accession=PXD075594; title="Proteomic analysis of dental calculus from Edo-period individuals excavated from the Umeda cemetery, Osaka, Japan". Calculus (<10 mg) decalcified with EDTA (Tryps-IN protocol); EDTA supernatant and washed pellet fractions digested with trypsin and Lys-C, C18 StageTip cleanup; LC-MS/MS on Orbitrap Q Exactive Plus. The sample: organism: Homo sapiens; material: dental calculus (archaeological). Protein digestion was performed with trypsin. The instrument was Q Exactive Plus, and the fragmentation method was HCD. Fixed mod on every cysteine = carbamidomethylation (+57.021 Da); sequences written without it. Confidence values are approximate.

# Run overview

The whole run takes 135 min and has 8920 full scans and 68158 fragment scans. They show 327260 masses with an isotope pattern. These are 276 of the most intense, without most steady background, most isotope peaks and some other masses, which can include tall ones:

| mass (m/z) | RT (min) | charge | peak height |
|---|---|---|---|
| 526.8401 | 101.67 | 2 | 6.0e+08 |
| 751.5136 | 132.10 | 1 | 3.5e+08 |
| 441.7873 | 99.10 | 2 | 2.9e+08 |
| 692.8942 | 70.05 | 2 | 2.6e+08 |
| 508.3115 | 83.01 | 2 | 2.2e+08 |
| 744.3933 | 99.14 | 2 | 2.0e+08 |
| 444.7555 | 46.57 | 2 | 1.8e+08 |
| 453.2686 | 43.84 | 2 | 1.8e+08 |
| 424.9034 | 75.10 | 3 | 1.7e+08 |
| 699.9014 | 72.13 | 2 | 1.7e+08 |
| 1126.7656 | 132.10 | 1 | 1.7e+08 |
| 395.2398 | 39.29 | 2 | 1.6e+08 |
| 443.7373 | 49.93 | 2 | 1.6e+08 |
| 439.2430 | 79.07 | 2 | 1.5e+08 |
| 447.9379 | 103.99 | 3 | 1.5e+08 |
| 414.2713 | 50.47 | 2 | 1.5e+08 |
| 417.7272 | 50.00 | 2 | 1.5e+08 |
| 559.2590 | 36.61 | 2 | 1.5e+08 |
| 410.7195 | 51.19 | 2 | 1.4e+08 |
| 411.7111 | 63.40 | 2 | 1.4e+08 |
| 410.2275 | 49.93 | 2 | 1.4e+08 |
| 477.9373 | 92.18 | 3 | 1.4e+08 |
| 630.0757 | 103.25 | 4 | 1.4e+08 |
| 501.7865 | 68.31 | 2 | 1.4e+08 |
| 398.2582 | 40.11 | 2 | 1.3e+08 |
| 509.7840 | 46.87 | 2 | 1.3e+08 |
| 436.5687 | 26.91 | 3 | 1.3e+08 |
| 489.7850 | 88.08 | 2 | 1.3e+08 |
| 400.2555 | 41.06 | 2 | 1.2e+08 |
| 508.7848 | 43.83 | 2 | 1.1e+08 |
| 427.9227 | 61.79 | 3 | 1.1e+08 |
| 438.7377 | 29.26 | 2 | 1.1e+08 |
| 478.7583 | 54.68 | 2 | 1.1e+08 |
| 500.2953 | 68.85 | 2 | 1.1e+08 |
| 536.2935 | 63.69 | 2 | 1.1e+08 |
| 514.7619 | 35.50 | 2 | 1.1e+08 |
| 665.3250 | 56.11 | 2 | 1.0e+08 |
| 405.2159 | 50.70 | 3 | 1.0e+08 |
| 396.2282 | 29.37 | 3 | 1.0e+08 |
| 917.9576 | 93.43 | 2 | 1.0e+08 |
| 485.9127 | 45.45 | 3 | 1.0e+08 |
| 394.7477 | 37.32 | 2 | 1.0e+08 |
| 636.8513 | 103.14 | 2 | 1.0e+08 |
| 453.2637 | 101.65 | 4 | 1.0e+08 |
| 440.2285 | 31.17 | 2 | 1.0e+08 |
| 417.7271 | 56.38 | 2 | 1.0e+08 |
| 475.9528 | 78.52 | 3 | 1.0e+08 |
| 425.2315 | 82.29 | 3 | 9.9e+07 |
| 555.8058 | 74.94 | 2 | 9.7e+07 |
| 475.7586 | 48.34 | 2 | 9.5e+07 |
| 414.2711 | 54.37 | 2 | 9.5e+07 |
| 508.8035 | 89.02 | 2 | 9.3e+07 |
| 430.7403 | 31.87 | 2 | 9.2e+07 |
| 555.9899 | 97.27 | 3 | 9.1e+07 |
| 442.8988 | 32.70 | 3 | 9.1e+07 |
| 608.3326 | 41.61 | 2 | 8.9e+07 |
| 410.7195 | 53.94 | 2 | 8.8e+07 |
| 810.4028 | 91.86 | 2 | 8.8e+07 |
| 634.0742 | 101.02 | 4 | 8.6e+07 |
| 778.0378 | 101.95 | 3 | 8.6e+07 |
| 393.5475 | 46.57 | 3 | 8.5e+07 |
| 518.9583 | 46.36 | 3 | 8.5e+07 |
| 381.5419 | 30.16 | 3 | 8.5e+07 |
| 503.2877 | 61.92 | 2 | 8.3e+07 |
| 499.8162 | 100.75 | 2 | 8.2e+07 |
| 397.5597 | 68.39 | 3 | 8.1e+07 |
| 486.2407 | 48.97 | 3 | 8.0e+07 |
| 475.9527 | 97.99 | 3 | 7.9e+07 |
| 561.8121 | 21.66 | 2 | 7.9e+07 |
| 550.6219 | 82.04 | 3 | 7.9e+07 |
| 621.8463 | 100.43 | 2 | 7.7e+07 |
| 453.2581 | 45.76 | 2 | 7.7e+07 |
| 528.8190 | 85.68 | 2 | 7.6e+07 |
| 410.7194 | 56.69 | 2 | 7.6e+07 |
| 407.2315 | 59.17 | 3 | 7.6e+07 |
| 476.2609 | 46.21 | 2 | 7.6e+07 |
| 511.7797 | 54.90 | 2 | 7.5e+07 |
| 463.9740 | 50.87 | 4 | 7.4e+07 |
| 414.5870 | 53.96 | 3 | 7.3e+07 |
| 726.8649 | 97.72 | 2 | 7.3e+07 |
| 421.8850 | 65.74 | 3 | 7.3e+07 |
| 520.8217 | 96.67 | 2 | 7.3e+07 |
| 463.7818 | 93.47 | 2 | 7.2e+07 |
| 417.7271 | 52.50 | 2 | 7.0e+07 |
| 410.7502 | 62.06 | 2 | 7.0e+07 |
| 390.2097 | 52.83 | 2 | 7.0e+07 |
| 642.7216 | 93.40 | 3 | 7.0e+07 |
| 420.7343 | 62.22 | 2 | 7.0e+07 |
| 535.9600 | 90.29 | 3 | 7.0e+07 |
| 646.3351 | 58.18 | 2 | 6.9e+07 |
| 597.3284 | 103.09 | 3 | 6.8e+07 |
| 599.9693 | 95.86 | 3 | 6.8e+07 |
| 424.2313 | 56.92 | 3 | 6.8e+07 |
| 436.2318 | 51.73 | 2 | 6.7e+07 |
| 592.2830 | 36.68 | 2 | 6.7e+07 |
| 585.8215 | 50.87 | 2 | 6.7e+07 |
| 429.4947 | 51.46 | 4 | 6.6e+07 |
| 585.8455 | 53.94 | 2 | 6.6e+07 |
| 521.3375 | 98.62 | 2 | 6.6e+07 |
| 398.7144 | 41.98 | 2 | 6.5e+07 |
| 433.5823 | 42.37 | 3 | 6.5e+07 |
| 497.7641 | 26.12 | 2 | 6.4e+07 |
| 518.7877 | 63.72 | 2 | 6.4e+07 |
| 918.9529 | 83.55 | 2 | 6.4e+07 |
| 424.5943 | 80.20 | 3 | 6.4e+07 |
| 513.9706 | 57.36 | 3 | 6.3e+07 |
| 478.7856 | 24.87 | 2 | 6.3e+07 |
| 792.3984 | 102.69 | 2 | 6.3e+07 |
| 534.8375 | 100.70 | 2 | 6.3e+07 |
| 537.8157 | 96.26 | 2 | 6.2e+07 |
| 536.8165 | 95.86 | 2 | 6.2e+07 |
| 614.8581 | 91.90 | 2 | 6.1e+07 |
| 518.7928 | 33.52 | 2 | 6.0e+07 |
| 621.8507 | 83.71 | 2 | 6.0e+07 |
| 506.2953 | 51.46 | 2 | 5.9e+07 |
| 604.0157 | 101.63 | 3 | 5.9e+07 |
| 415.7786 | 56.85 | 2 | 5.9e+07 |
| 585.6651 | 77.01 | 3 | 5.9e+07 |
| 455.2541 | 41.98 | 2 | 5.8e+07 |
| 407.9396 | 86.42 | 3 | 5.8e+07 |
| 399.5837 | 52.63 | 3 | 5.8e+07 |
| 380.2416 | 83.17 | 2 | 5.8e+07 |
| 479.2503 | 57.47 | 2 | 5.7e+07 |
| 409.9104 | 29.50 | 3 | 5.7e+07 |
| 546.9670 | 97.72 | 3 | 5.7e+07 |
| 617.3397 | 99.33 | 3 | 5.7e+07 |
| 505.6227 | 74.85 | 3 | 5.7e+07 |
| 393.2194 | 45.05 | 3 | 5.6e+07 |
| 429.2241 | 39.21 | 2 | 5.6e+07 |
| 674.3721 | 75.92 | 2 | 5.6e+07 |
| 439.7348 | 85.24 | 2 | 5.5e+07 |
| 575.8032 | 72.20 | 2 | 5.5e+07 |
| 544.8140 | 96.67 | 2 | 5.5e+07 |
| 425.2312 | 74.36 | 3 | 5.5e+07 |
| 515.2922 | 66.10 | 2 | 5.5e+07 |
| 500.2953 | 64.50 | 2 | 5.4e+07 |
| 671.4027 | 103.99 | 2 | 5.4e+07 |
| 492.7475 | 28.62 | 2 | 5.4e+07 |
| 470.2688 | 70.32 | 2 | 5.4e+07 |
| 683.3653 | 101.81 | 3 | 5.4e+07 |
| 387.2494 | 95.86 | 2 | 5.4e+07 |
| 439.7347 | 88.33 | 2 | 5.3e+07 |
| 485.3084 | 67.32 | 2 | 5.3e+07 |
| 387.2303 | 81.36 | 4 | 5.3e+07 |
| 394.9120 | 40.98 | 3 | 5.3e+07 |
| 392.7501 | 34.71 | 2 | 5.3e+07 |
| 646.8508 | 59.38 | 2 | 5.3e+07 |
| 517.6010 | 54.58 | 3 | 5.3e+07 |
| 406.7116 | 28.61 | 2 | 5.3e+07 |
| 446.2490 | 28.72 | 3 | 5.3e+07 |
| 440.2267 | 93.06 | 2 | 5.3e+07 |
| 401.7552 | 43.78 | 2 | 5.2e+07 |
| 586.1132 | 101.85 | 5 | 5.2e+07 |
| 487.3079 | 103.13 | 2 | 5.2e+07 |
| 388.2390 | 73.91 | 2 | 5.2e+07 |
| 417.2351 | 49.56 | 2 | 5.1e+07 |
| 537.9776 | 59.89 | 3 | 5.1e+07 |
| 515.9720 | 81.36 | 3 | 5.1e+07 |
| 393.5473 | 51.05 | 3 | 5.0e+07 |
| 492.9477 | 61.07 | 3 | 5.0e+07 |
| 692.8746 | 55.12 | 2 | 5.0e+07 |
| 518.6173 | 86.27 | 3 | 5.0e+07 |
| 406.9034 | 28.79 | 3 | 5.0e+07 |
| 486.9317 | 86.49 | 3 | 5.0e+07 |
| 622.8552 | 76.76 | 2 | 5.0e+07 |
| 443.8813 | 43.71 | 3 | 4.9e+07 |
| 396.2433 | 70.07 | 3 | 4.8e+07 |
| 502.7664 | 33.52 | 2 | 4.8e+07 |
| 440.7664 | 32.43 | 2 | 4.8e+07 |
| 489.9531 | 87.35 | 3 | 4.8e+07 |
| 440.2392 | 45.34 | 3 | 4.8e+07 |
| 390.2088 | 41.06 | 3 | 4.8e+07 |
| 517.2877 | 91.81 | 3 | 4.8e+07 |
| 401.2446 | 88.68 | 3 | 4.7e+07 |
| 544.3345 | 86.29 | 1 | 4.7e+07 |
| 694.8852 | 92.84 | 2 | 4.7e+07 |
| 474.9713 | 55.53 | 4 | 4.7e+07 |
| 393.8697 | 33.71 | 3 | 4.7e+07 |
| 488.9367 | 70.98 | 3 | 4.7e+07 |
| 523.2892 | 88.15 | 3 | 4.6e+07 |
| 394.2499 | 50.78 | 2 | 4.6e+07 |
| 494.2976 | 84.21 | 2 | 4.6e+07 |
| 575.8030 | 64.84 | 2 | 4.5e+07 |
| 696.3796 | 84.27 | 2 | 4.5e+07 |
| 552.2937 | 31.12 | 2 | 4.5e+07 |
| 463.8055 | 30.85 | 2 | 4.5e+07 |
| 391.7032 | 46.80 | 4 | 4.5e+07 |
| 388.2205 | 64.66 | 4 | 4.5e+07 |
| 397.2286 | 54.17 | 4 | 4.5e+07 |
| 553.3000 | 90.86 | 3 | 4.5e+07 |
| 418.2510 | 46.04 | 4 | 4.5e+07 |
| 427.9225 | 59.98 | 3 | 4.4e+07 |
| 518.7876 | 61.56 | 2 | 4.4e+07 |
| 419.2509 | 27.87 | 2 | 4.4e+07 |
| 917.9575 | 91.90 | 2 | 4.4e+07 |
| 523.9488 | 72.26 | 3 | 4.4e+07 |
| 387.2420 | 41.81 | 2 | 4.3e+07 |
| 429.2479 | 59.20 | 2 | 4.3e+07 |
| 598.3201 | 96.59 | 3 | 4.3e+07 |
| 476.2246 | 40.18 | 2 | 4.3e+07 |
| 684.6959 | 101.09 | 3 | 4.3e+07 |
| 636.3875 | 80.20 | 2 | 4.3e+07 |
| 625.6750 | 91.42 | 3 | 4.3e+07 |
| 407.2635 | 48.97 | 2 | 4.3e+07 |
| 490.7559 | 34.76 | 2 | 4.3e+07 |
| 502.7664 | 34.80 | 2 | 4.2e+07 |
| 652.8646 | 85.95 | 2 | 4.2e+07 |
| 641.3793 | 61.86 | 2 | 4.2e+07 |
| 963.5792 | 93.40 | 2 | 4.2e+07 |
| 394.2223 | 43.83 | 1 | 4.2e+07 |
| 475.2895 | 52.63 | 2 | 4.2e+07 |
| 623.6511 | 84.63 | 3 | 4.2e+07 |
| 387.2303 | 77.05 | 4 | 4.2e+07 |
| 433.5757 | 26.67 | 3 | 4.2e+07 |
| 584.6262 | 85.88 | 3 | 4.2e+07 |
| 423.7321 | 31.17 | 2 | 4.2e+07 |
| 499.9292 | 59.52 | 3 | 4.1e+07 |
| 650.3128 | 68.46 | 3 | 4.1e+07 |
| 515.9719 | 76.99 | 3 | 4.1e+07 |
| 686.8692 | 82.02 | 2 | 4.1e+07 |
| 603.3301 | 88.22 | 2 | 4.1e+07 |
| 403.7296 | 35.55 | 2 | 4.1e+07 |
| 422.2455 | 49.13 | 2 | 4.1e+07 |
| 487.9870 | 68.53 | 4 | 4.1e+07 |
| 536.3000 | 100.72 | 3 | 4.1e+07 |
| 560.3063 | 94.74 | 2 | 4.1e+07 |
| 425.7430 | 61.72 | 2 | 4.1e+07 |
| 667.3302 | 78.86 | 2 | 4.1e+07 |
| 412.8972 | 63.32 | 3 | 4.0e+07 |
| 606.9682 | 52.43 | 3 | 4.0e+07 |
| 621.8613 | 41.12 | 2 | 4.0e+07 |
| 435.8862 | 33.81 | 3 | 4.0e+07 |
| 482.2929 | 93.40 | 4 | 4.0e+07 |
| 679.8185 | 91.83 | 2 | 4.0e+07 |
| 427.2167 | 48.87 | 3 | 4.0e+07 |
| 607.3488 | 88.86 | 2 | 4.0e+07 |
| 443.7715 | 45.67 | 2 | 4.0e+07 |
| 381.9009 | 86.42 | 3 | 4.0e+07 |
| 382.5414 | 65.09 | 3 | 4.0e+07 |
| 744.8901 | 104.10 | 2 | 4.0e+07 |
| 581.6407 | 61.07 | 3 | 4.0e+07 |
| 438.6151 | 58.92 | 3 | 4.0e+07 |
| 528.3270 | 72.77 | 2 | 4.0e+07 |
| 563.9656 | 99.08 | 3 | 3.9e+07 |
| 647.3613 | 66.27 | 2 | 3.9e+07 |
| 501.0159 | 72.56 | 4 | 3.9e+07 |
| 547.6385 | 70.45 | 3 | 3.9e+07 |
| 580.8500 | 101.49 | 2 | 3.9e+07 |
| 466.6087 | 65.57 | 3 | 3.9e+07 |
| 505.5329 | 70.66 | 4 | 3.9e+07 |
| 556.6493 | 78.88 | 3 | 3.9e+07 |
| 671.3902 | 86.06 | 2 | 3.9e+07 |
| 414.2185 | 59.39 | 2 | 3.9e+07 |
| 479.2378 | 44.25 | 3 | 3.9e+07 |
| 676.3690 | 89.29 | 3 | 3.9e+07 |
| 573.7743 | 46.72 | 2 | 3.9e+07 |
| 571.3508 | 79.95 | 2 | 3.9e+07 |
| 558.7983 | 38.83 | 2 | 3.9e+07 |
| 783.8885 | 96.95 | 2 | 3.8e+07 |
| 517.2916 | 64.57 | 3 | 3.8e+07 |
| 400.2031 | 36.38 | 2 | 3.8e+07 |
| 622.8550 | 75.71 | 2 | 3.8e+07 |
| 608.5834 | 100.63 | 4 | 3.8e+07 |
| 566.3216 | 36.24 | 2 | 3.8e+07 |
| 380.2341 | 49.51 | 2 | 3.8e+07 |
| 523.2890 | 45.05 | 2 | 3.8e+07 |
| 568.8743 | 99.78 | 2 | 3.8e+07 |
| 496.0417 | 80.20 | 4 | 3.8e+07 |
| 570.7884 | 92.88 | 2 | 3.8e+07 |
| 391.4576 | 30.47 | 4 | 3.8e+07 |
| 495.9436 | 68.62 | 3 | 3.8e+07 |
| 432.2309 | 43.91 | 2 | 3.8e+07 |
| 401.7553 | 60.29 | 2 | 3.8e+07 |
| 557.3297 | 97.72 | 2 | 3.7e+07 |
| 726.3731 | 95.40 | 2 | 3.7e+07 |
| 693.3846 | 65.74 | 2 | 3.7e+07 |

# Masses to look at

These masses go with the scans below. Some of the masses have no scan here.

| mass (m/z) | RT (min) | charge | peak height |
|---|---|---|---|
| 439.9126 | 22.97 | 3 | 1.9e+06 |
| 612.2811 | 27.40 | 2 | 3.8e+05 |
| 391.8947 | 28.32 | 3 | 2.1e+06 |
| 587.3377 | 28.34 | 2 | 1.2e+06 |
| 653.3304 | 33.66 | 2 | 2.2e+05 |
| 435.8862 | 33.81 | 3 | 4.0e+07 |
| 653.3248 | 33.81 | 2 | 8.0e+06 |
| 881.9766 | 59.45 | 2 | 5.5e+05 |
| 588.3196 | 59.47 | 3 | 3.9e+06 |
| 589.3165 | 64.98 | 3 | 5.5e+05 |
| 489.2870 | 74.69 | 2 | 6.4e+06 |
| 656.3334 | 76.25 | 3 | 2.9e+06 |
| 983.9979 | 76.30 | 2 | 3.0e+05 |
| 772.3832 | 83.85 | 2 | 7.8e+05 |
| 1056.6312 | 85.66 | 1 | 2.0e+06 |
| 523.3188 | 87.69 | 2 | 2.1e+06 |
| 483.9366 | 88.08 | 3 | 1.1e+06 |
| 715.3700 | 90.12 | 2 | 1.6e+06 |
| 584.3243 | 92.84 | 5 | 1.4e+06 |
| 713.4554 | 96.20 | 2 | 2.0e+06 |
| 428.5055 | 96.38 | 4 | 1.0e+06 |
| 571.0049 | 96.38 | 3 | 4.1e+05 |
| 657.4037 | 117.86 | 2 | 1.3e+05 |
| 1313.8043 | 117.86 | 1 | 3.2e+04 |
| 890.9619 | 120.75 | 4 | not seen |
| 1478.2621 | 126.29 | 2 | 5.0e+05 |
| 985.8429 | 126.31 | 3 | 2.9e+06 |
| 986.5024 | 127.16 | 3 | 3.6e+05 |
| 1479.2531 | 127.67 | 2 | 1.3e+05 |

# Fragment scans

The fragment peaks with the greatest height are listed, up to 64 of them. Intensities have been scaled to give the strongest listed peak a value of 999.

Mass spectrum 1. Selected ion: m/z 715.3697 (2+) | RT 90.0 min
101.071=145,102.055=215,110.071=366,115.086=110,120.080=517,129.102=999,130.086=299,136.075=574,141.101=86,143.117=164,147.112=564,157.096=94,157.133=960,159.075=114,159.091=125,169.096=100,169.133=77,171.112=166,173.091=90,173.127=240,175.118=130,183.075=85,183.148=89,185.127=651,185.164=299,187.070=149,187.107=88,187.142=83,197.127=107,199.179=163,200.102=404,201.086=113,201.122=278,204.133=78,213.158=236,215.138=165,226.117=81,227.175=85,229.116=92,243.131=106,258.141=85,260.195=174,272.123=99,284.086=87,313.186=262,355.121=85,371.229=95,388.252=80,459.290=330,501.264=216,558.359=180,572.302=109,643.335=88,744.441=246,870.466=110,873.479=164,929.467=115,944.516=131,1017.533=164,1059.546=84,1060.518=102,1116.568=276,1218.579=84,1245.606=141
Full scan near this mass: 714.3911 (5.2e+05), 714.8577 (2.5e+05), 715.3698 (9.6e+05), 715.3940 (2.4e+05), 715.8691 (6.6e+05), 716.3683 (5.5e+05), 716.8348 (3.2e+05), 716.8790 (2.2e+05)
Matched peaks: -
Sequences that fit: no reliable match

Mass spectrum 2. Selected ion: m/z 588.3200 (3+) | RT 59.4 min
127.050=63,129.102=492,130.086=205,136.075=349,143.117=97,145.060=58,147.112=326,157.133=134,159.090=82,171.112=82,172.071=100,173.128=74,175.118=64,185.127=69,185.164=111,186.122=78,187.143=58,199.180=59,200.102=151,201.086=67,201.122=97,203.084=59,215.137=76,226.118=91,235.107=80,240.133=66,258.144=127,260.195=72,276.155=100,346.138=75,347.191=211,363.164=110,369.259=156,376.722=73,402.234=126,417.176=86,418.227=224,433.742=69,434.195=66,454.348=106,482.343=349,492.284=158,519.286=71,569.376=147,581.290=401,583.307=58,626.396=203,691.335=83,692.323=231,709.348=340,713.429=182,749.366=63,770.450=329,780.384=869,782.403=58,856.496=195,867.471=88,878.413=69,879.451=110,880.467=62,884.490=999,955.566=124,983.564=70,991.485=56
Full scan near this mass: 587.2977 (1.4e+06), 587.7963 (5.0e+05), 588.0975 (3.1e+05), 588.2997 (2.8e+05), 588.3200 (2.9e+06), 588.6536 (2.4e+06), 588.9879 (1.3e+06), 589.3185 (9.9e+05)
Matched peaks:
y1: 147.11
y2: 276.16
y3: 347.19
y4: 418.23
y5: 581.29
y6: 709.35
y7: 780.38
y8: 879.45
b3: 369.26
b4: 482.34
b5: 569.38
b6: 626.40
b7: 713.43
b8: 770.45
b9: 884.49
b10: 983.56
b10 2+: 492.28
y1-H2O: 129.10
y1-NH3: 130.09
y2-H2O: 258.14
y6-H2O: 691.34
y6-NH3: 692.32
b8-H2O 2+: 376.72
b9-NH3: 867.47
b9-H2O 2+: 433.74
b11-NH3 2+: 519.29
a4: 454.35
a9: 856.50
a10: 955.57
int. SG-H2O: 127.05
int. VA-CO: 143.12
int. SG: 145.06
int. VA: 171.11
int. GN: 172.07
int. IS-CO: 173.13
int. AQ: 200.10
int. AE: 201.09
int. IS: 201.12
int. YA: 235.11
int. AQY: 363.16
immonium Y: 136.08
Sequences that fit:
1) RVLISGSGNVAQYAAEK, very strong, 99%

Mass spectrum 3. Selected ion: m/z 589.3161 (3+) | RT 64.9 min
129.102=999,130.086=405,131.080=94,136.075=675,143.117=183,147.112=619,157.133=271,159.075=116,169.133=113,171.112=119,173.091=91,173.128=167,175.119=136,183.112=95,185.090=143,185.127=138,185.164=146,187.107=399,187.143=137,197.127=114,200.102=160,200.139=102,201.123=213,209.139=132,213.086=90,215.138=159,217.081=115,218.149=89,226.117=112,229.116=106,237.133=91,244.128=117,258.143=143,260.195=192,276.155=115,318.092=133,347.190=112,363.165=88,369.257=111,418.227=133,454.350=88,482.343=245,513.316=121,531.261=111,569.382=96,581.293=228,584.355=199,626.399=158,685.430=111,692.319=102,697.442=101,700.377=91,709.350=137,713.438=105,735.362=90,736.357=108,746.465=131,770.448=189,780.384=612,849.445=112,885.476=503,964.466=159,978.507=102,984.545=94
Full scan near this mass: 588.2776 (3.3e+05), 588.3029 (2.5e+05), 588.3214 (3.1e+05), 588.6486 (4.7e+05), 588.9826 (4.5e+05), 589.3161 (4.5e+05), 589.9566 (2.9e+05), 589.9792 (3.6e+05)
Matched peaks:
y1: 147.11
y2: 276.16
y3: 347.19
y4: 418.23
y5: 581.29
y6: 709.35
y7: 780.38
b3: 369.26
b4: 482.34
b5: 569.38
b6: 626.40
b7: 713.44
b8: 770.45
b9: 885.48
b10: 984.55
y1-H2O: 129.10
y1-NH3: 130.09
y2-H2O: 258.14
y6-NH3: 692.32
b14-H2O 2+: 700.38
a4: 454.35
a7: 685.43
int. VA-CO: 143.12
int. VA: 171.11
int. IS-CO: 173.13
int. IS-H2O: 183.11
int. AQ: 200.10
int. IS: 201.12
int. AQY: 363.17
immonium Y: 136.08
Sequences that fit:
1) RVLISGSGN[Deamidated]VAQYAAEK via the M+2 peak, strong, 90%

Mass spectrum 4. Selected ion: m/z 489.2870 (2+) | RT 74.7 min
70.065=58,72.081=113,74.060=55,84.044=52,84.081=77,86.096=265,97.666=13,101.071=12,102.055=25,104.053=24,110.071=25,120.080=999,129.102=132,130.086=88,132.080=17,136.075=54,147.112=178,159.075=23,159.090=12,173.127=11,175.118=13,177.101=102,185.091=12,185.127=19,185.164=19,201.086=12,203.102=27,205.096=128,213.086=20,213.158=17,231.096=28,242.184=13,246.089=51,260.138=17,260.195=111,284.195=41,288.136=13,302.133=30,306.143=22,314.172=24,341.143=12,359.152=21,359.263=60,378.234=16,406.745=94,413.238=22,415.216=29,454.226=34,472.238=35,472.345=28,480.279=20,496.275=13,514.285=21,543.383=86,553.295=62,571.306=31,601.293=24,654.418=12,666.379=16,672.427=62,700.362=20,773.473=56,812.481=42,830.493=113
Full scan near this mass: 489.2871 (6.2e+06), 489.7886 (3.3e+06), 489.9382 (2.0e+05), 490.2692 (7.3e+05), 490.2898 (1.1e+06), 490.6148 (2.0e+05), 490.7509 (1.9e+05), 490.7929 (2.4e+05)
Matched peaks:
y1: 147.11
y2: 260.20
y3: 359.26
y4: 472.35
y5: 543.38
y6: 672.43
y7: 773.47
y8: 830.49
b2: 205.10
b3: 306.14
y1-H2O: 129.10
y1-NH3: 130.09
y2-H2O: 242.18
y6-H2O: 654.42
y7-H2O 2+: 378.23
y8-H2O: 812.48
y8-H2O 2+: 406.75
b3-H2O: 288.14
b6-H2O: 601.29
b7-H2O: 700.36
a2: 177.10
precursor-H2O 2+: 480.28
int. GT: 159.08
int. AL: 185.13
int. LV-CO: 185.16
int. EA: 201.09
int. TE-CO: 203.10
int. TE-H2O: 213.09
int. LV: 213.16
int. TE: 231.10
int. ALV: 284.20
int. TEA: 302.13
int. EAL: 314.17
int. GTEA: 359.15
int. EALV: 413.24
int. TEAL: 415.22
immonium V: 72.08
immonium T: 74.06
immonium E-H2O: 84.04
immonium K-NH3: 84.08
immonium L/I: 86.10
immonium E: 102.06
immonium F: 120.08
Sequences that fit:
1) FGTEALVIK, very strong, 99%

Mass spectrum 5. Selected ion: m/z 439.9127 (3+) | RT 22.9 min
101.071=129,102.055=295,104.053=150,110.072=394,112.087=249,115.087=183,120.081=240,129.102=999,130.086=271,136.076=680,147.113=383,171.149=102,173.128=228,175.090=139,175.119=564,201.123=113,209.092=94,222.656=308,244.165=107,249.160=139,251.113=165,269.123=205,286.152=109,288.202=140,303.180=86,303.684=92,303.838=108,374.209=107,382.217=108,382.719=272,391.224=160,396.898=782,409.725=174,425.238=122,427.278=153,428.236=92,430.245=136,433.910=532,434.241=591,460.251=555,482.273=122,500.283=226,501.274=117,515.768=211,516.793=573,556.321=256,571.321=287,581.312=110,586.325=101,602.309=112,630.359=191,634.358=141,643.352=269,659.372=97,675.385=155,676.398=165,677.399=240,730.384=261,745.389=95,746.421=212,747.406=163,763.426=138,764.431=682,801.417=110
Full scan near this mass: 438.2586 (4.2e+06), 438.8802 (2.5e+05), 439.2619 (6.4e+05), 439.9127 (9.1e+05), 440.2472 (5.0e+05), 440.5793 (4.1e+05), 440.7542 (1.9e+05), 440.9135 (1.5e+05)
Matched peaks: -
Sequences that fit: unassigned

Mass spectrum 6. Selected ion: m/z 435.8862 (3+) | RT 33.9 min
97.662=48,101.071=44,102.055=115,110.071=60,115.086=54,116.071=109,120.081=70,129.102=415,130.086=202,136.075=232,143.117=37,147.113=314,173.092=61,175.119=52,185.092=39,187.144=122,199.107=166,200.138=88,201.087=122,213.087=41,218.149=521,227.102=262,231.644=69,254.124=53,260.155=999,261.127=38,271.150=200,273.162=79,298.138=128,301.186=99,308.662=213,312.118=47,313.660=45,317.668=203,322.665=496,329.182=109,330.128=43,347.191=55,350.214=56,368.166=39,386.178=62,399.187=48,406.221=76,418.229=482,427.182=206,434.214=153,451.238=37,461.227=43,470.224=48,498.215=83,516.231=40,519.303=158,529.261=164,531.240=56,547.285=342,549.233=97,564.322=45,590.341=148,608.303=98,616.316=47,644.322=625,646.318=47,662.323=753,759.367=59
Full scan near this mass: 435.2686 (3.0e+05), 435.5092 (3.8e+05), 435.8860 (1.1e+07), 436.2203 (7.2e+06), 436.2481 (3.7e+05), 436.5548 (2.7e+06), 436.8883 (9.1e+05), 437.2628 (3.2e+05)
Matched peaks:
y1: 147.11
y2: 218.15
y3: 347.19
y4: 418.23
y6: 644.32
y6 2+: 322.67
b3: 271.15
b4: 434.21
b6: 662.32
y1-H2O: 129.10
y1-NH3: 130.09
y2-H2O: 200.14
y3-H2O: 329.18
y5-H2O: 529.26
y6-H2O 2+: 313.66
b3-NH3: 254.12
a4: 406.22
int. EA-CO: 173.09
int. DP-CO: 185.09
int. PE-CO: 199.11
int. EA: 201.09
int. DP: 213.09
int. PE: 227.10
int. PEA: 298.14
int. EAE-H2O: 312.12
int. EAE: 330.13
int. PEAE: 427.18
int. PEAEA: 498.22
immonium E: 102.06
immonium Y: 136.08
Sequences that fit:
1) GGRYLDPEAEAK, very strong, 99%

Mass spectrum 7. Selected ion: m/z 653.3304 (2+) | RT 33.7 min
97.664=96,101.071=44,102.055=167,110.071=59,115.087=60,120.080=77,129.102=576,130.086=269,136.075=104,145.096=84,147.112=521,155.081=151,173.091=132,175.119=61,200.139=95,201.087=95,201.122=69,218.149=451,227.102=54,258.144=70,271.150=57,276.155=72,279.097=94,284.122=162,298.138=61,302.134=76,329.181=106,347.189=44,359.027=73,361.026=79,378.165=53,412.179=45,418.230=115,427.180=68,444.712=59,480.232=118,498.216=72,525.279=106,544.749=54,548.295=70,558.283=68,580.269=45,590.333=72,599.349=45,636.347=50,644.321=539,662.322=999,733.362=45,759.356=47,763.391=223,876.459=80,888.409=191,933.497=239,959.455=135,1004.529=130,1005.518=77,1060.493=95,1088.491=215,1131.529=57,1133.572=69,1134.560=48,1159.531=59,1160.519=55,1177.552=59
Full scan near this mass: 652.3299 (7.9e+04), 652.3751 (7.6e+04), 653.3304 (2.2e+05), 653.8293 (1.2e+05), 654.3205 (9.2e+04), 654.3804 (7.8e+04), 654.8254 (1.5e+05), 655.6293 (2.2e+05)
The same neutral mass as scan 6, in a different charge state and at about the same time. The peaks in common include scan 6's b3, b6, y1, y2, y3, y4 and y6.
Matched peaks:
y1: 147.11
y2: 218.15
y3: 347.19
y4: 418.23
y6: 644.32
y7: 759.36
b3: 271.15
b6: 662.32
b8: 888.41
b8 2+: 444.71
b9: 959.46
b9 2+: 480.23
b10: 1088.49
b10 2+: 544.75
b11: 1159.53
b11 2+: 580.27
y1-H2O: 129.10
y1-NH3: 130.09
y2-H2O: 200.14
y2-NH3: 201.12
y3-H2O: 329.18
a10: 1060.49
int. EA-CO: 173.09
int. EA: 201.09
int. PE: 227.10
int. PEA: 298.14
int. PEAE: 427.18
int. PEAEA: 498.22
immonium E: 102.06
immonium Y: 136.08
Sequences that fit:
1) GGRYLDPEAEAK, strong, 90%

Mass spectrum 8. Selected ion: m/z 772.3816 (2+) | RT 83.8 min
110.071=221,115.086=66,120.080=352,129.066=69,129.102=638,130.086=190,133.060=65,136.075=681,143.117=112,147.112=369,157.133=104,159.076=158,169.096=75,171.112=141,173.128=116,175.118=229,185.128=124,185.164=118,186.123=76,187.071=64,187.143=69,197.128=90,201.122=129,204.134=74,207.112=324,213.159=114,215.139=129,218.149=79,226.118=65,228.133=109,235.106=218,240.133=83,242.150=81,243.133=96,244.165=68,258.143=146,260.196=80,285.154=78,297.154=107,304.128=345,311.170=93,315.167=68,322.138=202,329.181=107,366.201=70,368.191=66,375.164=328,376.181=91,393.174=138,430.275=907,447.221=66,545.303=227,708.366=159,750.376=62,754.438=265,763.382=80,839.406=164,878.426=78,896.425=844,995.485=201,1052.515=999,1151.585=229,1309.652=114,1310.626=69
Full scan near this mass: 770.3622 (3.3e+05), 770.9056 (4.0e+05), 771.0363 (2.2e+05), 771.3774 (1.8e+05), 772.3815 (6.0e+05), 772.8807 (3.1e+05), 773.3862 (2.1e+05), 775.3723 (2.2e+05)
Matched peaks:
y1: 175.12
y4: 430.28
y5: 545.30
y6: 708.37
y7: 839.41
y8: 896.43
y9: 995.49
y10: 1052.52
y11: 1151.59
y13: 1309.65
b2: 235.11
b3: 322.14
b4: 393.17
b3-H2O: 304.13
b4-H2O: 375.16
a2: 207.11
precursor-H2O 2+: 763.38
int. AV-CO: 143.12
int. AL-CO: 157.13
int. SA: 159.08
int. AV: 171.11
int. AL: 185.13
int. DA: 187.07
int. AVG: 228.13
int. SAV-H2O: 240.13
int. SAV: 258.14
int. SAVG: 315.17
immonium Y: 136.08
Sequences that fit:
1) AYSAVGVGMYDALAR, very strong, 99%

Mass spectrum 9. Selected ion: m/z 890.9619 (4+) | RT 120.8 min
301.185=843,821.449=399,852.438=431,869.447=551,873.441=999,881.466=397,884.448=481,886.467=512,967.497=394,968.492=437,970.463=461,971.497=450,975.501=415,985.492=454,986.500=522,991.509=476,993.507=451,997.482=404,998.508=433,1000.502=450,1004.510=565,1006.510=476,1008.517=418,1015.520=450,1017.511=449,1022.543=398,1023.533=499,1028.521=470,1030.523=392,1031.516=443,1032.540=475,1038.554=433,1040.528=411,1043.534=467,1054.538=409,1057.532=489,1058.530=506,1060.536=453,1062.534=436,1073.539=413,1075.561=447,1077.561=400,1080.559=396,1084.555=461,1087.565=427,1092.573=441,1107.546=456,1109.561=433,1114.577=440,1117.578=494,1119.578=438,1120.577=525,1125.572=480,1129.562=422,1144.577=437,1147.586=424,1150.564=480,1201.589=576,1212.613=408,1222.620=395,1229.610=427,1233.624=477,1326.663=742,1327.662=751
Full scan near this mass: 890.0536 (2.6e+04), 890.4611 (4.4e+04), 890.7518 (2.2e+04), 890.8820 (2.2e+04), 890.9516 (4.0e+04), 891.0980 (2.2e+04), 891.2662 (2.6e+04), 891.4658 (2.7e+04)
Matched peaks:
y3: 301.19
y9: 873.44
y11: 1114.58
y12: 1229.61
y13: 1326.66
y20 2+: 1023.53
b7: 869.45
b8: 1000.50
b9: 1057.53
b10: 1144.58
b11: 1201.59
b19 2+: 991.51
b23 2+: 1222.62
y12-NH3: 1212.61
y19-NH3 2+: 986.50
b7-NH3: 852.44
b9 isotope: 1058.53
y13 isotope: 1327.66
Sequences that fit:
1) IANDIRWMGSGPLTGLGEIHLPDLQPGSSIMPGK via the M+3 peak, strong, 90%

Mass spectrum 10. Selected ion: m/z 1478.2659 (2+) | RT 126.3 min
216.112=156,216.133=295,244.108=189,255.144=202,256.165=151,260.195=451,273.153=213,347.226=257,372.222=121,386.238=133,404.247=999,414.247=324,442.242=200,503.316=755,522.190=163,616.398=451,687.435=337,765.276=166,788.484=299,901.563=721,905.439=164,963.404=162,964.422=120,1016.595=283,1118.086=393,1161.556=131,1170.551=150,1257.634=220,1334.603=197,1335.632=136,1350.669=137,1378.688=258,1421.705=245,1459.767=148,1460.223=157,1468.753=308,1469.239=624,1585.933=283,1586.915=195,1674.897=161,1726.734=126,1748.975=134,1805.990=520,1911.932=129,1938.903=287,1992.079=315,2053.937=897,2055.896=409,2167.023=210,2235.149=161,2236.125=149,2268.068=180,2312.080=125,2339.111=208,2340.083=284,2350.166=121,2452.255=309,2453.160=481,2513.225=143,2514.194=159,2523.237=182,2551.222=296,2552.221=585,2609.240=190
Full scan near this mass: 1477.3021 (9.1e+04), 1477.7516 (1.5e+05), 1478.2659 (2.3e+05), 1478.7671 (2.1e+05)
Matched peaks:
y2: 260.20
y3: 347.23
y4: 404.25
y5: 503.32
y6: 616.40
y7: 687.44
y8: 788.48
y9: 901.56
y10: 1016.60
y15: 1585.93
y16: 1748.98
y17: 1805.99
y18: 1992.08
y20: 2235.15
y20 2+: 1118.09
y21: 2350.17
y22: 2513.23
y24 2+: 1378.69
b3: 256.17
b4: 442.24
b8: 963.40
b14: 1726.73
b16: 1938.90
b17: 2053.94
b18: 2167.02
b19: 2268.07
b20: 2339.11
b22: 2551.22
y4-H2O: 386.24
b20-NH3 2+: 1161.56
a4: 414.25
a22: 2523.24
precursor-H2O 2+: 1468.75
precursor-NH3 2+: 1469.24
int. GW-CO: 216.11
int. SK: 216.13
int. GW: 244.11
int. GSK-H2O: 255.14
int. GSK: 273.15
int. VGSK: 372.22
b22 isotope: 2552.22
Sequences that fit:
1) VVGWYDNEWGYSNRLVDLTALVGSKL via the M+1 peak, strong, 90%

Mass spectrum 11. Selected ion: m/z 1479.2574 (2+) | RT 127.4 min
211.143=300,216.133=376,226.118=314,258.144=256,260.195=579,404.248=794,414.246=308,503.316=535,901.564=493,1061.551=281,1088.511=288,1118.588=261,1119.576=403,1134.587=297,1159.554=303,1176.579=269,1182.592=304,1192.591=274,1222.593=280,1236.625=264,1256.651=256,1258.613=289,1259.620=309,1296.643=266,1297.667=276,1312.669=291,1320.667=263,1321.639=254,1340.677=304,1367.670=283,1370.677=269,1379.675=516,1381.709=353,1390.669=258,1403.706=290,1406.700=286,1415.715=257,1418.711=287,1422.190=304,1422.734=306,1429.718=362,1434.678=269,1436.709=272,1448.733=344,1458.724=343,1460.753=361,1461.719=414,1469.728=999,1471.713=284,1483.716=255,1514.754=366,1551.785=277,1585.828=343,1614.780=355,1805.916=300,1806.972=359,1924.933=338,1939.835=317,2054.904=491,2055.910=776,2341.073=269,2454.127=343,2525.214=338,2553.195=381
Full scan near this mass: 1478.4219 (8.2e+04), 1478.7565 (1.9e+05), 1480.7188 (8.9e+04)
Matched peaks:
y2: 260.20
y4: 404.25
y5: 503.32
y9: 901.56
y17: 1806.97
y19 2+: 1061.55
y20 2+: 1118.59
b17: 2054.90
y24-NH3 2+: 1370.68
b25-H2O 2+: 1403.71
precursor-NH3 2+: 1469.73
b17 isotope: 2055.91
Sequences that fit:
1) VVGWYDNEWGYSN[Deamidated]RLVDLTALVGSKL via the M+2 peak, moderate, 70%
2) VVGWYDN[Deamidated]EWGYSNRLVDLTALVGSKL via the M+2 peak, very weak, 5%

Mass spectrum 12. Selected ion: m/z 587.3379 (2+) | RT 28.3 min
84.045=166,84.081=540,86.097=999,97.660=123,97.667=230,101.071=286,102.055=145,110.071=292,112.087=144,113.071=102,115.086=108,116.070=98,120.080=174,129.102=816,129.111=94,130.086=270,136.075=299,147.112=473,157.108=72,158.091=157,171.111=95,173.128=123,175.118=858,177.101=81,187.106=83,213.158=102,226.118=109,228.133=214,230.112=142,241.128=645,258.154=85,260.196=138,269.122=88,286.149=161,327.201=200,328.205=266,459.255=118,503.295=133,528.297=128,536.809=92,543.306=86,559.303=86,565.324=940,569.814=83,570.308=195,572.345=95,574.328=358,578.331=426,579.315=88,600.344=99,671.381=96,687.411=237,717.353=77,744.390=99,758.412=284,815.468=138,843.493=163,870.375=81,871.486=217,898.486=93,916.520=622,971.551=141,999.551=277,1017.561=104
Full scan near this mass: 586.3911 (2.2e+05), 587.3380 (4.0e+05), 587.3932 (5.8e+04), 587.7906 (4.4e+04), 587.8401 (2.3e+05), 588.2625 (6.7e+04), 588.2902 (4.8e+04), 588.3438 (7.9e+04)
Matched peaks:
y1: 175.12
y4: 503.30
y5: 574.33
y6: 687.41
y7: 815.47
y8: 916.52
y9 2+: 536.81
b2: 258.15
b5: 600.34
b6: 671.38
b7: 758.41
b8: 871.49
b9: 999.55
y1-H2O: 157.11
y1-NH3: 158.09
y2-NH3: 286.15
y9-NH3 2+: 528.30
b2-NH3: 241.13
a5: 572.35
precursor-H2O 2+: 578.33
int. TQ: 230.11
immonium Q-NH3: 84.05
immonium L/I: 86.10
immonium Q: 101.07
immonium R-NH3: 112.09
immonium R: 129.11
Sequences that fit:
1) TRTQIASLQR, very strong, 99%

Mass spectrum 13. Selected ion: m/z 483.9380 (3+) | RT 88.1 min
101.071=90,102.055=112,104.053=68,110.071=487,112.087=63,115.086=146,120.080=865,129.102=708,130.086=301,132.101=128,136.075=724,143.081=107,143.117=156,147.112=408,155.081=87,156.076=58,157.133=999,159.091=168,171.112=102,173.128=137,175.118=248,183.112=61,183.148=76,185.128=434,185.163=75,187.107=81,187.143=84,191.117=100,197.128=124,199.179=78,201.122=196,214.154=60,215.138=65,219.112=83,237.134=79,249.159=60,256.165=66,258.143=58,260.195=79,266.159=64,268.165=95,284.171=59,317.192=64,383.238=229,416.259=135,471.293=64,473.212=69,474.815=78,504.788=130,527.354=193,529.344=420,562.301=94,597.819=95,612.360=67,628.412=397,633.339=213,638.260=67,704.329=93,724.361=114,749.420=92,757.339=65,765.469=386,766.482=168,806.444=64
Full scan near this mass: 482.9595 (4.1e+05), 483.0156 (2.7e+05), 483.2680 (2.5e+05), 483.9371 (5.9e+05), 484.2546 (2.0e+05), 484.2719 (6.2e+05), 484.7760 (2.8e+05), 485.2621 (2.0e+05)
Matched peaks:
y1: 175.12
y3: 317.19
y4: 416.26
y5: 529.34
y6: 628.41
y7: 765.47
y7 2+: 383.24
y9 2+: 504.79
y10 2+: 562.30
y11 2+: 597.82
y12 2+: 633.34
b2: 185.13
b3: 256.17
a2: 157.13
immonium H: 110.07
immonium R-NH3: 112.09
immonium W: 159.09
Sequences that fit:
1) ALAADGWHVIVAAR, very strong, 99%

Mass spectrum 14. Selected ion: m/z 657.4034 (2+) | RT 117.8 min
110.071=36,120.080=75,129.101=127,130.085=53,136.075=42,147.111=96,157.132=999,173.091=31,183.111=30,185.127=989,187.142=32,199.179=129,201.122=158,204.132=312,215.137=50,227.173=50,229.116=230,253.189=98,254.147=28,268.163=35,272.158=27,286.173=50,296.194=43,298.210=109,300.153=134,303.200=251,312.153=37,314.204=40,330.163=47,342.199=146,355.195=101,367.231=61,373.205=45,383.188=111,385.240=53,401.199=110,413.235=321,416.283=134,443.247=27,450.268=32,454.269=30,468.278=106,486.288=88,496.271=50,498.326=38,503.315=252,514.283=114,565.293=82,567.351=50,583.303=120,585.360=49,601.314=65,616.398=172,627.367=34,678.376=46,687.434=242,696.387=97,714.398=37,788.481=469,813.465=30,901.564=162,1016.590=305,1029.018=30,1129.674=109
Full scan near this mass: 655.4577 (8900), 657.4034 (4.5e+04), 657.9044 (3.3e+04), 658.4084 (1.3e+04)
Matched peaks:
y1: 147.11
y2: 204.13
y3: 303.20
y4: 416.28
y5: 503.32
y6: 616.40
y7: 687.43
y8: 788.48
y9: 901.56
y10: 1016.59
y11: 1129.67
b2: 185.13
b3: 298.21
b4: 413.24
b6: 627.37
y1-H2O: 129.10
y1-NH3: 130.09
y3-NH3: 286.17
y5-NH3: 486.29
a2: 157.13
a4: 385.24
int. TA: 173.09
int. LS-H2O: 183.11
int. IT-CO: 187.14
int. LI-CO: 199.18
int. LS: 201.12
int. IT: 215.14
int. LI: 227.17
int. ID: 229.12
int. ALS-H2O: 254.15
int. ALS: 272.16
int. LSL-H2O: 296.19
int. DIT-H2O: 312.15
int. LSL: 314.20
int. DIT: 330.16
int. LID: 342.20
int. TALS: 373.21
int. DITA: 401.20
int. IDIT: 443.25
Sequences that fit:
1) ALIDITALSLVGK, very strong, 99%

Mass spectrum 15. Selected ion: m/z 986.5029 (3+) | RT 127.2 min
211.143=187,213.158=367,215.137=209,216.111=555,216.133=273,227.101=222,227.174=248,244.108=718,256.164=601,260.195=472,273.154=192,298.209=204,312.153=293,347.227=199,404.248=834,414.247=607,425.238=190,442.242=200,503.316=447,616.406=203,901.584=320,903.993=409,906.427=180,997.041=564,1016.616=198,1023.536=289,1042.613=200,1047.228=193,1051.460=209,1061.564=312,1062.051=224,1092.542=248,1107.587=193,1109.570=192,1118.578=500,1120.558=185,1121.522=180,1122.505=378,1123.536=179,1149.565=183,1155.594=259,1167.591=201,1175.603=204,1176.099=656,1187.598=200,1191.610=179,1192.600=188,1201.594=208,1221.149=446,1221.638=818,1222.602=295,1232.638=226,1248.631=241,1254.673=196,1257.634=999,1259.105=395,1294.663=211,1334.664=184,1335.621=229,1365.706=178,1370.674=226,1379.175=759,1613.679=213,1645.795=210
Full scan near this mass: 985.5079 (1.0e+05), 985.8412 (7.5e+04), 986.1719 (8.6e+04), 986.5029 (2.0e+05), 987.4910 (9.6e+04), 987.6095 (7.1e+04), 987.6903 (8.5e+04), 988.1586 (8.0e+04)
Matched peaks:
y2: 260.20
y3: 347.23
y4: 404.25
y5: 503.32
y6: 616.41
y9: 901.58
y10: 1016.62
y17 2+: 903.99
y18 2+: 997.04
y19 2+: 1061.56
y20 2+: 1118.58
y21 2+: 1176.10
y22 2+: 1257.63
y24 2+: 1379.18
b3: 256.16
b4: 442.24
y20-H2O 2+: 1109.57
y21-NH3 2+: 1167.59
y22-H2O 2+: 1248.63
y24-NH3 2+: 1370.67
a4: 414.25
int. LV: 213.16
int. LT: 215.14
int. GW-CO: 216.11
int. SK: 216.13
int. GW: 244.11
int. GSK: 273.15
Sequences that fit:
1) VVGWYDNEWGYSN[Deamidated]RLVDLTALVGSKL via the M+2 peak, strong, 90%

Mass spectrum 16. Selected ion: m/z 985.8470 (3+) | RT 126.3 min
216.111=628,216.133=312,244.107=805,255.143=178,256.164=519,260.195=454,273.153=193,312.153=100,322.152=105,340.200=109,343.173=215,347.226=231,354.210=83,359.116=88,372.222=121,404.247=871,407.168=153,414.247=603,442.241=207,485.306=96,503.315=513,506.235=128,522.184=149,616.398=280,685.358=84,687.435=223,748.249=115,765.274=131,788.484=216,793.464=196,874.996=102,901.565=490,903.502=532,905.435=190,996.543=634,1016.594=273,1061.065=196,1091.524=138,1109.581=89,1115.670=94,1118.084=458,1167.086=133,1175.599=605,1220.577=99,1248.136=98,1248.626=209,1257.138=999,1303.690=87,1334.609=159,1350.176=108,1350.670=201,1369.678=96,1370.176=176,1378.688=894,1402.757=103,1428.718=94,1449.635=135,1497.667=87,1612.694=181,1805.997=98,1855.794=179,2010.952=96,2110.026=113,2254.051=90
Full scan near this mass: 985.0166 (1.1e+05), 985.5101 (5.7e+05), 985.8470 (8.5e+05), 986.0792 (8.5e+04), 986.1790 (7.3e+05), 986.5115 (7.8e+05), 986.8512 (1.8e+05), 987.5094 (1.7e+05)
Matched peaks:
y2: 260.20
y3: 347.23
y4: 404.25
y5: 503.32
y6: 616.40
y7: 687.44
y8: 788.48
y9: 901.57
y10: 1016.59
y11: 1115.67
y15 2+: 793.46
y16 2+: 875.00
y17: 1806.00
y17 2+: 903.50
y18 2+: 996.54
y19 2+: 1061.07
y20 2+: 1118.08
y21 2+: 1175.60
y22 2+: 1257.14
y23 2+: 1350.18
y24 2+: 1378.69
b3: 256.16
b4: 442.24
y5-H2O: 485.31
y20-NH3 2+: 1109.58
y21-NH3 2+: 1167.09
y22-H2O 2+: 1248.14
y22-NH3 2+: 1248.63
y24-H2O 2+: 1369.68
y24-NH3 2+: 1370.18
a4: 414.25
int. GW-CO: 216.11
int. SK: 216.13
int. GW: 244.11
int. GSK-H2O: 255.14
int. GSK: 273.15
int. VGW: 343.17
int. DNE: 359.12
int. VGSK: 372.22
int. GWY: 407.17
int. VGWY: 506.24
y23 2+ isotope: 1350.67
Sequences that fit:
1) VVGWYDNEWGYSNRLVDLTALVGSKL via the M+1 peak, strong, 90%

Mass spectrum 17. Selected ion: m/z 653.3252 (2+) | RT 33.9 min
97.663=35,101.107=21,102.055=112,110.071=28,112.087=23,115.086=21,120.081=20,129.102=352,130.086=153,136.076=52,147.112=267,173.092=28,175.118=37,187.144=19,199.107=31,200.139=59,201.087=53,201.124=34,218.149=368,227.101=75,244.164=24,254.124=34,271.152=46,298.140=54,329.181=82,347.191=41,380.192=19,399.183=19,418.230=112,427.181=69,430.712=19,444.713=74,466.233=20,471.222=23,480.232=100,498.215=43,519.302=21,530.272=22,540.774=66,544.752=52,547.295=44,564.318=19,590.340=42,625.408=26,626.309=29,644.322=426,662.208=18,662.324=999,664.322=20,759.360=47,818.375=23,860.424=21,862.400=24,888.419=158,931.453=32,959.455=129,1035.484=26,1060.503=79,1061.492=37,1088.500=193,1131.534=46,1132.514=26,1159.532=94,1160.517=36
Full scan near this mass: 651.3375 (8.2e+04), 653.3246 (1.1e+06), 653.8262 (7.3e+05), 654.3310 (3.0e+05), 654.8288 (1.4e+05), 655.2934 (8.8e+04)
The same neutral mass as scan 6, in a different charge state and at about the same time. The peaks in common include that scan's b3, b6, y1, y2, y3, y4 and y6.
Matched peaks:
y1: 147.11
y2: 218.15
y3: 347.19
y4: 418.23
y6: 644.32
b3: 271.15
b5: 547.30
b6: 662.32
b7 2+: 380.19
b8: 888.42
b8 2+: 444.71
b9: 959.46
b9 2+: 480.23
b10: 1088.50
b10 2+: 544.75
b11: 1159.53
y1-H2O: 129.10
y1-NH3: 130.09
y2-H2O: 200.14
y2-NH3: 201.12
y3-H2O: 329.18
y6-H2O: 626.31
b3-NH3: 254.12
b5-NH3: 530.27
b9-H2O 2+: 471.22
a5: 519.30
a8: 860.42
a10: 1060.50
a11: 1131.53
int. EA-CO: 173.09
int. PE-CO: 199.11
int. EA: 201.09
int. PE: 227.10
int. PEA: 298.14
int. PEAE: 427.18
int. PEAEA: 498.22
immonium K: 101.11
immonium E: 102.06
immonium R-NH3: 112.09
immonium Y: 136.08
Sequences that fit:
1) GGRYLDPEAEAK, very strong, 99%

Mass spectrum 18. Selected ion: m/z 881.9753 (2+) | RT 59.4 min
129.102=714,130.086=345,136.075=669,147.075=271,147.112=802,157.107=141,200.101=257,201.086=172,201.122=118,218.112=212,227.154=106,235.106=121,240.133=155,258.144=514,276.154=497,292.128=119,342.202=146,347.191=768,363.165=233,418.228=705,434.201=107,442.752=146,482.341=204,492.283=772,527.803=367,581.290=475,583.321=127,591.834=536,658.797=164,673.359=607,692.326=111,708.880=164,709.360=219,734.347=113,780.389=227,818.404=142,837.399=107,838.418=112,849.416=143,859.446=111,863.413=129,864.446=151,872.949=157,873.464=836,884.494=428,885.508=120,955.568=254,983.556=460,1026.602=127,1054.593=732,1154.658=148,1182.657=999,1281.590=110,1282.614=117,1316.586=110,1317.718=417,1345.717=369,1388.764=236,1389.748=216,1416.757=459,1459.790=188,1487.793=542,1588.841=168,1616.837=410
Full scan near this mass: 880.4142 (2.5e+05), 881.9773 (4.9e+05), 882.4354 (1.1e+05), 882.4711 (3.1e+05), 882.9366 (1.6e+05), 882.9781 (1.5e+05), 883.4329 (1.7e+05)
Same neutral mass as scan 2, at another charge and at about the same time. Shared peaks include that scan's b10 2+, y1, y2, y3, y4, y5, y6 and y7.
Matched peaks:
y1: 147.11
y2: 276.15
y3: 347.19
y4: 418.23
y5: 581.29
y6: 709.36
y7: 780.39
y13: 1281.59
b4: 482.34
b9: 884.49
b9 2+: 442.75
b10: 983.56
b10 2+: 492.28
b11: 1054.59
b11 2+: 527.80
b12: 1182.66
b12 2+: 591.83
b13: 1345.72
b13 2+: 673.36
b14: 1416.76
b14 2+: 708.88
b15: 1487.79
b16: 1616.84
y1-H2O: 129.10
y1-NH3: 130.09
y2-H2O: 258.14
y6-NH3: 692.33
y16-H2O: 1588.84
b12-NH3 2+: 583.32
a10: 955.57
a11: 1026.60
a12: 1154.66
a13: 1317.72
a14: 1388.76
a15: 1459.79
precursor-NH3 2+: 873.46
int. AQ: 200.10
int. AE: 201.09
int. IS: 201.12
int. YA: 235.11
int. QY: 292.13
int. AQY: 363.17
int. AQYA: 434.20
immonium Y: 136.08
Sequences that fit:
1) RVLISGSGNVAQYAAEK, very strong, 99%

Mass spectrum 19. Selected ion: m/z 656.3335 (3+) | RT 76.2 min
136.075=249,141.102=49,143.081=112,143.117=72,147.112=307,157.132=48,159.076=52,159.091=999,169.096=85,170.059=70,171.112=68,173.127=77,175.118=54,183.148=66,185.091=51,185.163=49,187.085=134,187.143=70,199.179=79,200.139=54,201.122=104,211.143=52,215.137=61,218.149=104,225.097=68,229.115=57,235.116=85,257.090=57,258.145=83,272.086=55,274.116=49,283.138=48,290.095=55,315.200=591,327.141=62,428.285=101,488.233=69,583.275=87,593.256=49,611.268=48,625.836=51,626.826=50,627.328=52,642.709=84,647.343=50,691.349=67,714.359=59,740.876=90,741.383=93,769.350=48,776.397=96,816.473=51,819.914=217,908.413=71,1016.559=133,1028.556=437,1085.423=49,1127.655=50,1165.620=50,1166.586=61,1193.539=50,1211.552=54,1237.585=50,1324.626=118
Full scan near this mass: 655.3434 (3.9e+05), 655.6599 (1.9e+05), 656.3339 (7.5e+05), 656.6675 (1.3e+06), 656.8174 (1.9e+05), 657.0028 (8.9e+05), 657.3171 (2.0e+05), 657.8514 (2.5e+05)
Matched peaks:
y1: 147.11
y2: 218.15
y3: 315.20
y4: 428.29
y8: 816.47
y10: 1028.56
y11: 1165.62
y12 2+: 626.83
y13 2+: 691.35
y14 2+: 740.88
y15 2+: 776.40
y16 2+: 819.91
b2: 143.08
y2-H2O: 200.14
y2-NH3: 201.12
int. PA-CO: 141.10
int. AV-CO: 143.12
int. SA: 159.08
int. PA: 169.10
int. AV: 171.11
int. LP-CO: 183.15
int. LP: 211.14
int. SH: 225.10
int. VE: 229.12
int. HP: 235.12
int. SAV: 258.15
int. WS: 274.12
immonium W: 159.09
y12 2+ isotope: 627.33
y14 2+ isotope: 741.38
Sequences that fit:
1) AAWSAVESHPDTTSVLPAK, very strong, 99%

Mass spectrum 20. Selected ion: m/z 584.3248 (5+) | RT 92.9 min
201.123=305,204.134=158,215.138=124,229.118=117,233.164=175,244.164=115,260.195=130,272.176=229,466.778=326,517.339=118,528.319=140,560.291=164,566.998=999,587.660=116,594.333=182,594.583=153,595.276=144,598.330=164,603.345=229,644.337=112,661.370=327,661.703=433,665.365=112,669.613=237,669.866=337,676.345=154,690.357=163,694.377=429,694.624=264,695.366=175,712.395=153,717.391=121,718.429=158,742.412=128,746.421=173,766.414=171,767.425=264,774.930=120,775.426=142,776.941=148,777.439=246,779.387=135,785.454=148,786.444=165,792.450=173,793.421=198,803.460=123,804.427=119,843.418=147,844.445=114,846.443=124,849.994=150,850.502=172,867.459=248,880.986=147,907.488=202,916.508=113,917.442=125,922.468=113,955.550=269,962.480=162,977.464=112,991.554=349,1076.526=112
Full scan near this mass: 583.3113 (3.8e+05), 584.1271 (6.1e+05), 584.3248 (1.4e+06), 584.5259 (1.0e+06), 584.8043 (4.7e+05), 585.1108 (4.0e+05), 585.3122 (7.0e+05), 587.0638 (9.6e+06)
Matched peaks: -
Sequences that fit: not identified

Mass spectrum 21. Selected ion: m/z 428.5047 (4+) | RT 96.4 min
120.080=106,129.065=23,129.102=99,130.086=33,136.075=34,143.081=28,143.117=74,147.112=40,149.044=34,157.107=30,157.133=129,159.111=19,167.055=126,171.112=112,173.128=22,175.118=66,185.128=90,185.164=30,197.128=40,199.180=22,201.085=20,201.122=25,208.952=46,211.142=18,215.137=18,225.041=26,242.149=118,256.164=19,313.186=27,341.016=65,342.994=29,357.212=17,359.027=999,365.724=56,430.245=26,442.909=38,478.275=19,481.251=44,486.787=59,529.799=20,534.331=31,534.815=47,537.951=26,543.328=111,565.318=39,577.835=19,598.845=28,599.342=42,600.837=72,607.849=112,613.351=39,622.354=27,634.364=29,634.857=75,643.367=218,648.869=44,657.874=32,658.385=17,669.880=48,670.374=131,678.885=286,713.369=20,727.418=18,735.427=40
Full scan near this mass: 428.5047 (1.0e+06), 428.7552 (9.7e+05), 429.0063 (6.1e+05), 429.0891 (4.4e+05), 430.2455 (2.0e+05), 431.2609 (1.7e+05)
Matched peaks:
y1: 175.12
y6 2+: 365.72
y7 2+: 430.25
y8 2+: 486.79
y9 2+: 543.33
y10 2+: 607.85
y11 2+: 643.37
y12 2+: 678.89
y13 2+: 735.43
b2: 171.11
b3: 242.15
y1-H2O: 157.11
y6-NH3 2+: 357.21
y8-NH3 2+: 478.28
y9-NH3 2+: 534.82
y10-H2O 2+: 598.85
y10-NH3 2+: 599.34
y11-H2O 2+: 634.36
y11-NH3 2+: 634.86
y12-H2O 2+: 669.88
y12-NH3 2+: 670.37
a2: 143.12
int. ALA: 256.16
int. GALA: 313.19
Sequences that fit:
1) LGALAAELLEGVRRSR, very strong, 99%

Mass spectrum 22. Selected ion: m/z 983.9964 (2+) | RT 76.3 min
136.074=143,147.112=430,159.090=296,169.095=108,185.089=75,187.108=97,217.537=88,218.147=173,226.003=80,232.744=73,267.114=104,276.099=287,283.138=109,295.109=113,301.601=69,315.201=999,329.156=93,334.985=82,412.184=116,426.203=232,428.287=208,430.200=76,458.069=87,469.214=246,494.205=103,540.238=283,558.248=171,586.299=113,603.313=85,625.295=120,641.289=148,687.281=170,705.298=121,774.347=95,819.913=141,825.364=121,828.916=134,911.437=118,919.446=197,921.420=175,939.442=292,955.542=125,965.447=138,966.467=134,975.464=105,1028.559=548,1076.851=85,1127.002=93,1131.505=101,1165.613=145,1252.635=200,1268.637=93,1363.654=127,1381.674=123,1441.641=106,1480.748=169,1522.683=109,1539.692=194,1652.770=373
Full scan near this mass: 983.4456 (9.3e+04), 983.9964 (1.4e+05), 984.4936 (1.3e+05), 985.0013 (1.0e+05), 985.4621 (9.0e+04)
The same neutral mass as scan 19, at another charge and at about the same time. Shared peaks include that scan's y1, y2, y3, y4, y10, y11 and y16 2+.
Matched peaks:
y1: 147.11
y2: 218.15
y3: 315.20
y4: 428.29
y10: 1028.56
y11: 1165.61
y12: 1252.64
y13: 1381.67
y14: 1480.75
y16 2+: 819.91
b3: 329.16
b6: 586.30
b9: 939.44
b15: 1539.69
b16: 1652.77
y13-H2O: 1363.65
b5-H2O: 469.21
b9-H2O: 921.42
precursor-NH3 2+: 975.46
int. PA: 169.10
int. SV: 187.11
immonium W: 159.09
Sequences that fit:
1) AAWSAVESHPDTTSVLPAK, very strong, 99%

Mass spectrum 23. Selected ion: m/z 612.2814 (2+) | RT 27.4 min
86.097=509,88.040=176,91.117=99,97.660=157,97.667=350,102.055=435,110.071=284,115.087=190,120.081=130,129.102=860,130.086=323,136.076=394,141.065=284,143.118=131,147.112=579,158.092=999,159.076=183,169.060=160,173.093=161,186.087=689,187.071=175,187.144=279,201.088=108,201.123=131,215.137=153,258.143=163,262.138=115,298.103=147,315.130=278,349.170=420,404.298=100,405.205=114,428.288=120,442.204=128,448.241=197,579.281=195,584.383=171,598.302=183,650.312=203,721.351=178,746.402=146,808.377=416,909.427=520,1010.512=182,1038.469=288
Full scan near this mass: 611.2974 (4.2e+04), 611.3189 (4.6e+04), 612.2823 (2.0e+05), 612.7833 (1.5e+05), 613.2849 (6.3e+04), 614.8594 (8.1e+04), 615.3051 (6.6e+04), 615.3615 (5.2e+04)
Matched peaks:
y1: 147.11
y2: 262.14
y3: 349.17
y4: 448.24
y5: 579.28
y6: 650.31
y7: 721.35
y8: 808.38
y9: 909.43
y10: 1038.47
b2: 186.09
b3: 315.13
y1-H2O: 129.10
y1-NH3: 130.09
b2-NH3: 169.06
b3-NH3: 298.10
a2: 158.09
int. SA-H2O: 141.07
int. SA: 159.08
int. AE-CO: 173.09
int. AE: 201.09
immonium D: 88.04
immonium E: 102.06
Sequences that fit:
1) NAETSAAMVSDK, very strong, 99%

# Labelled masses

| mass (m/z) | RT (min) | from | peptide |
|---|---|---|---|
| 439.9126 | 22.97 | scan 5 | unassigned |
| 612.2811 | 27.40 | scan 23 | NAETSAAMVSDK |
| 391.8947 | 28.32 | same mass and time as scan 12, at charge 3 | TRTQIASLQR |
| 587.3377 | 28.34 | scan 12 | TRTQIASLQR |
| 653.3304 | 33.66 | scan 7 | GGRYLDPEAEAK |
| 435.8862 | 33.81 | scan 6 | GGRYLDPEAEAK |
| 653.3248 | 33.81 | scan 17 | GGRYLDPEAEAK |
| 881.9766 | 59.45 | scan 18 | RVLISGSGNVAQYAAEK |
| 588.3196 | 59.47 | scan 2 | RVLISGSGNVAQYAAEK |
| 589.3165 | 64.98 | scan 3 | RVLISGSGN[Deamidated]VAQYAAEK via the M+2 peak |
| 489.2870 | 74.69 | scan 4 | FGTEALVIK |
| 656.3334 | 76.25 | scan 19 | AAWSAVESHPDTTSVLPAK |
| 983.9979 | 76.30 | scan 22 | AAWSAVESHPDTTSVLPAK |
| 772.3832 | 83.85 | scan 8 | AYSAVGVGMYDALAR |
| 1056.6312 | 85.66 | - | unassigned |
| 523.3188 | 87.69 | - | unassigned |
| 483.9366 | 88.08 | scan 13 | ALAADGWHVIVAAR |
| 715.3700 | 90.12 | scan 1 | unassigned |
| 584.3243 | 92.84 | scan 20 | unassigned |
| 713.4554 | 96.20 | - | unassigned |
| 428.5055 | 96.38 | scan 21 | LGALAAELLEGVRRSR |
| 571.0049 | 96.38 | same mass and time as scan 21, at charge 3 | LGALAAELLEGVRRSR |
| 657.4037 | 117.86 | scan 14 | ALIDITALSLVGK |
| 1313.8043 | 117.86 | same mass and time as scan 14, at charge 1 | ALIDITALSLVGK |
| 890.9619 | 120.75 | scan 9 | IANDIRWMGSGPLTGLGEIHLPDLQPGSSIMPGK via the M+3 peak |
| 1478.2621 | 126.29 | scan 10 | VVGWYDNEWGYSNRLVDLTALVGSKL via the M+1 peak |
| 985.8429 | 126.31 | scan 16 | VVGWYDNEWGYSNRLVDLTALVGSKL via the M+1 peak |
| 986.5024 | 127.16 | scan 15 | VVGWYDNEWGYSN[Deamidated]RLVDLTALVGSKL via the M+2 peak |
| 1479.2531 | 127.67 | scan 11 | VVGWYDNEWGYSN[Deamidated]RLVDLTALVGSKL via the M+2 peak (uncertain) |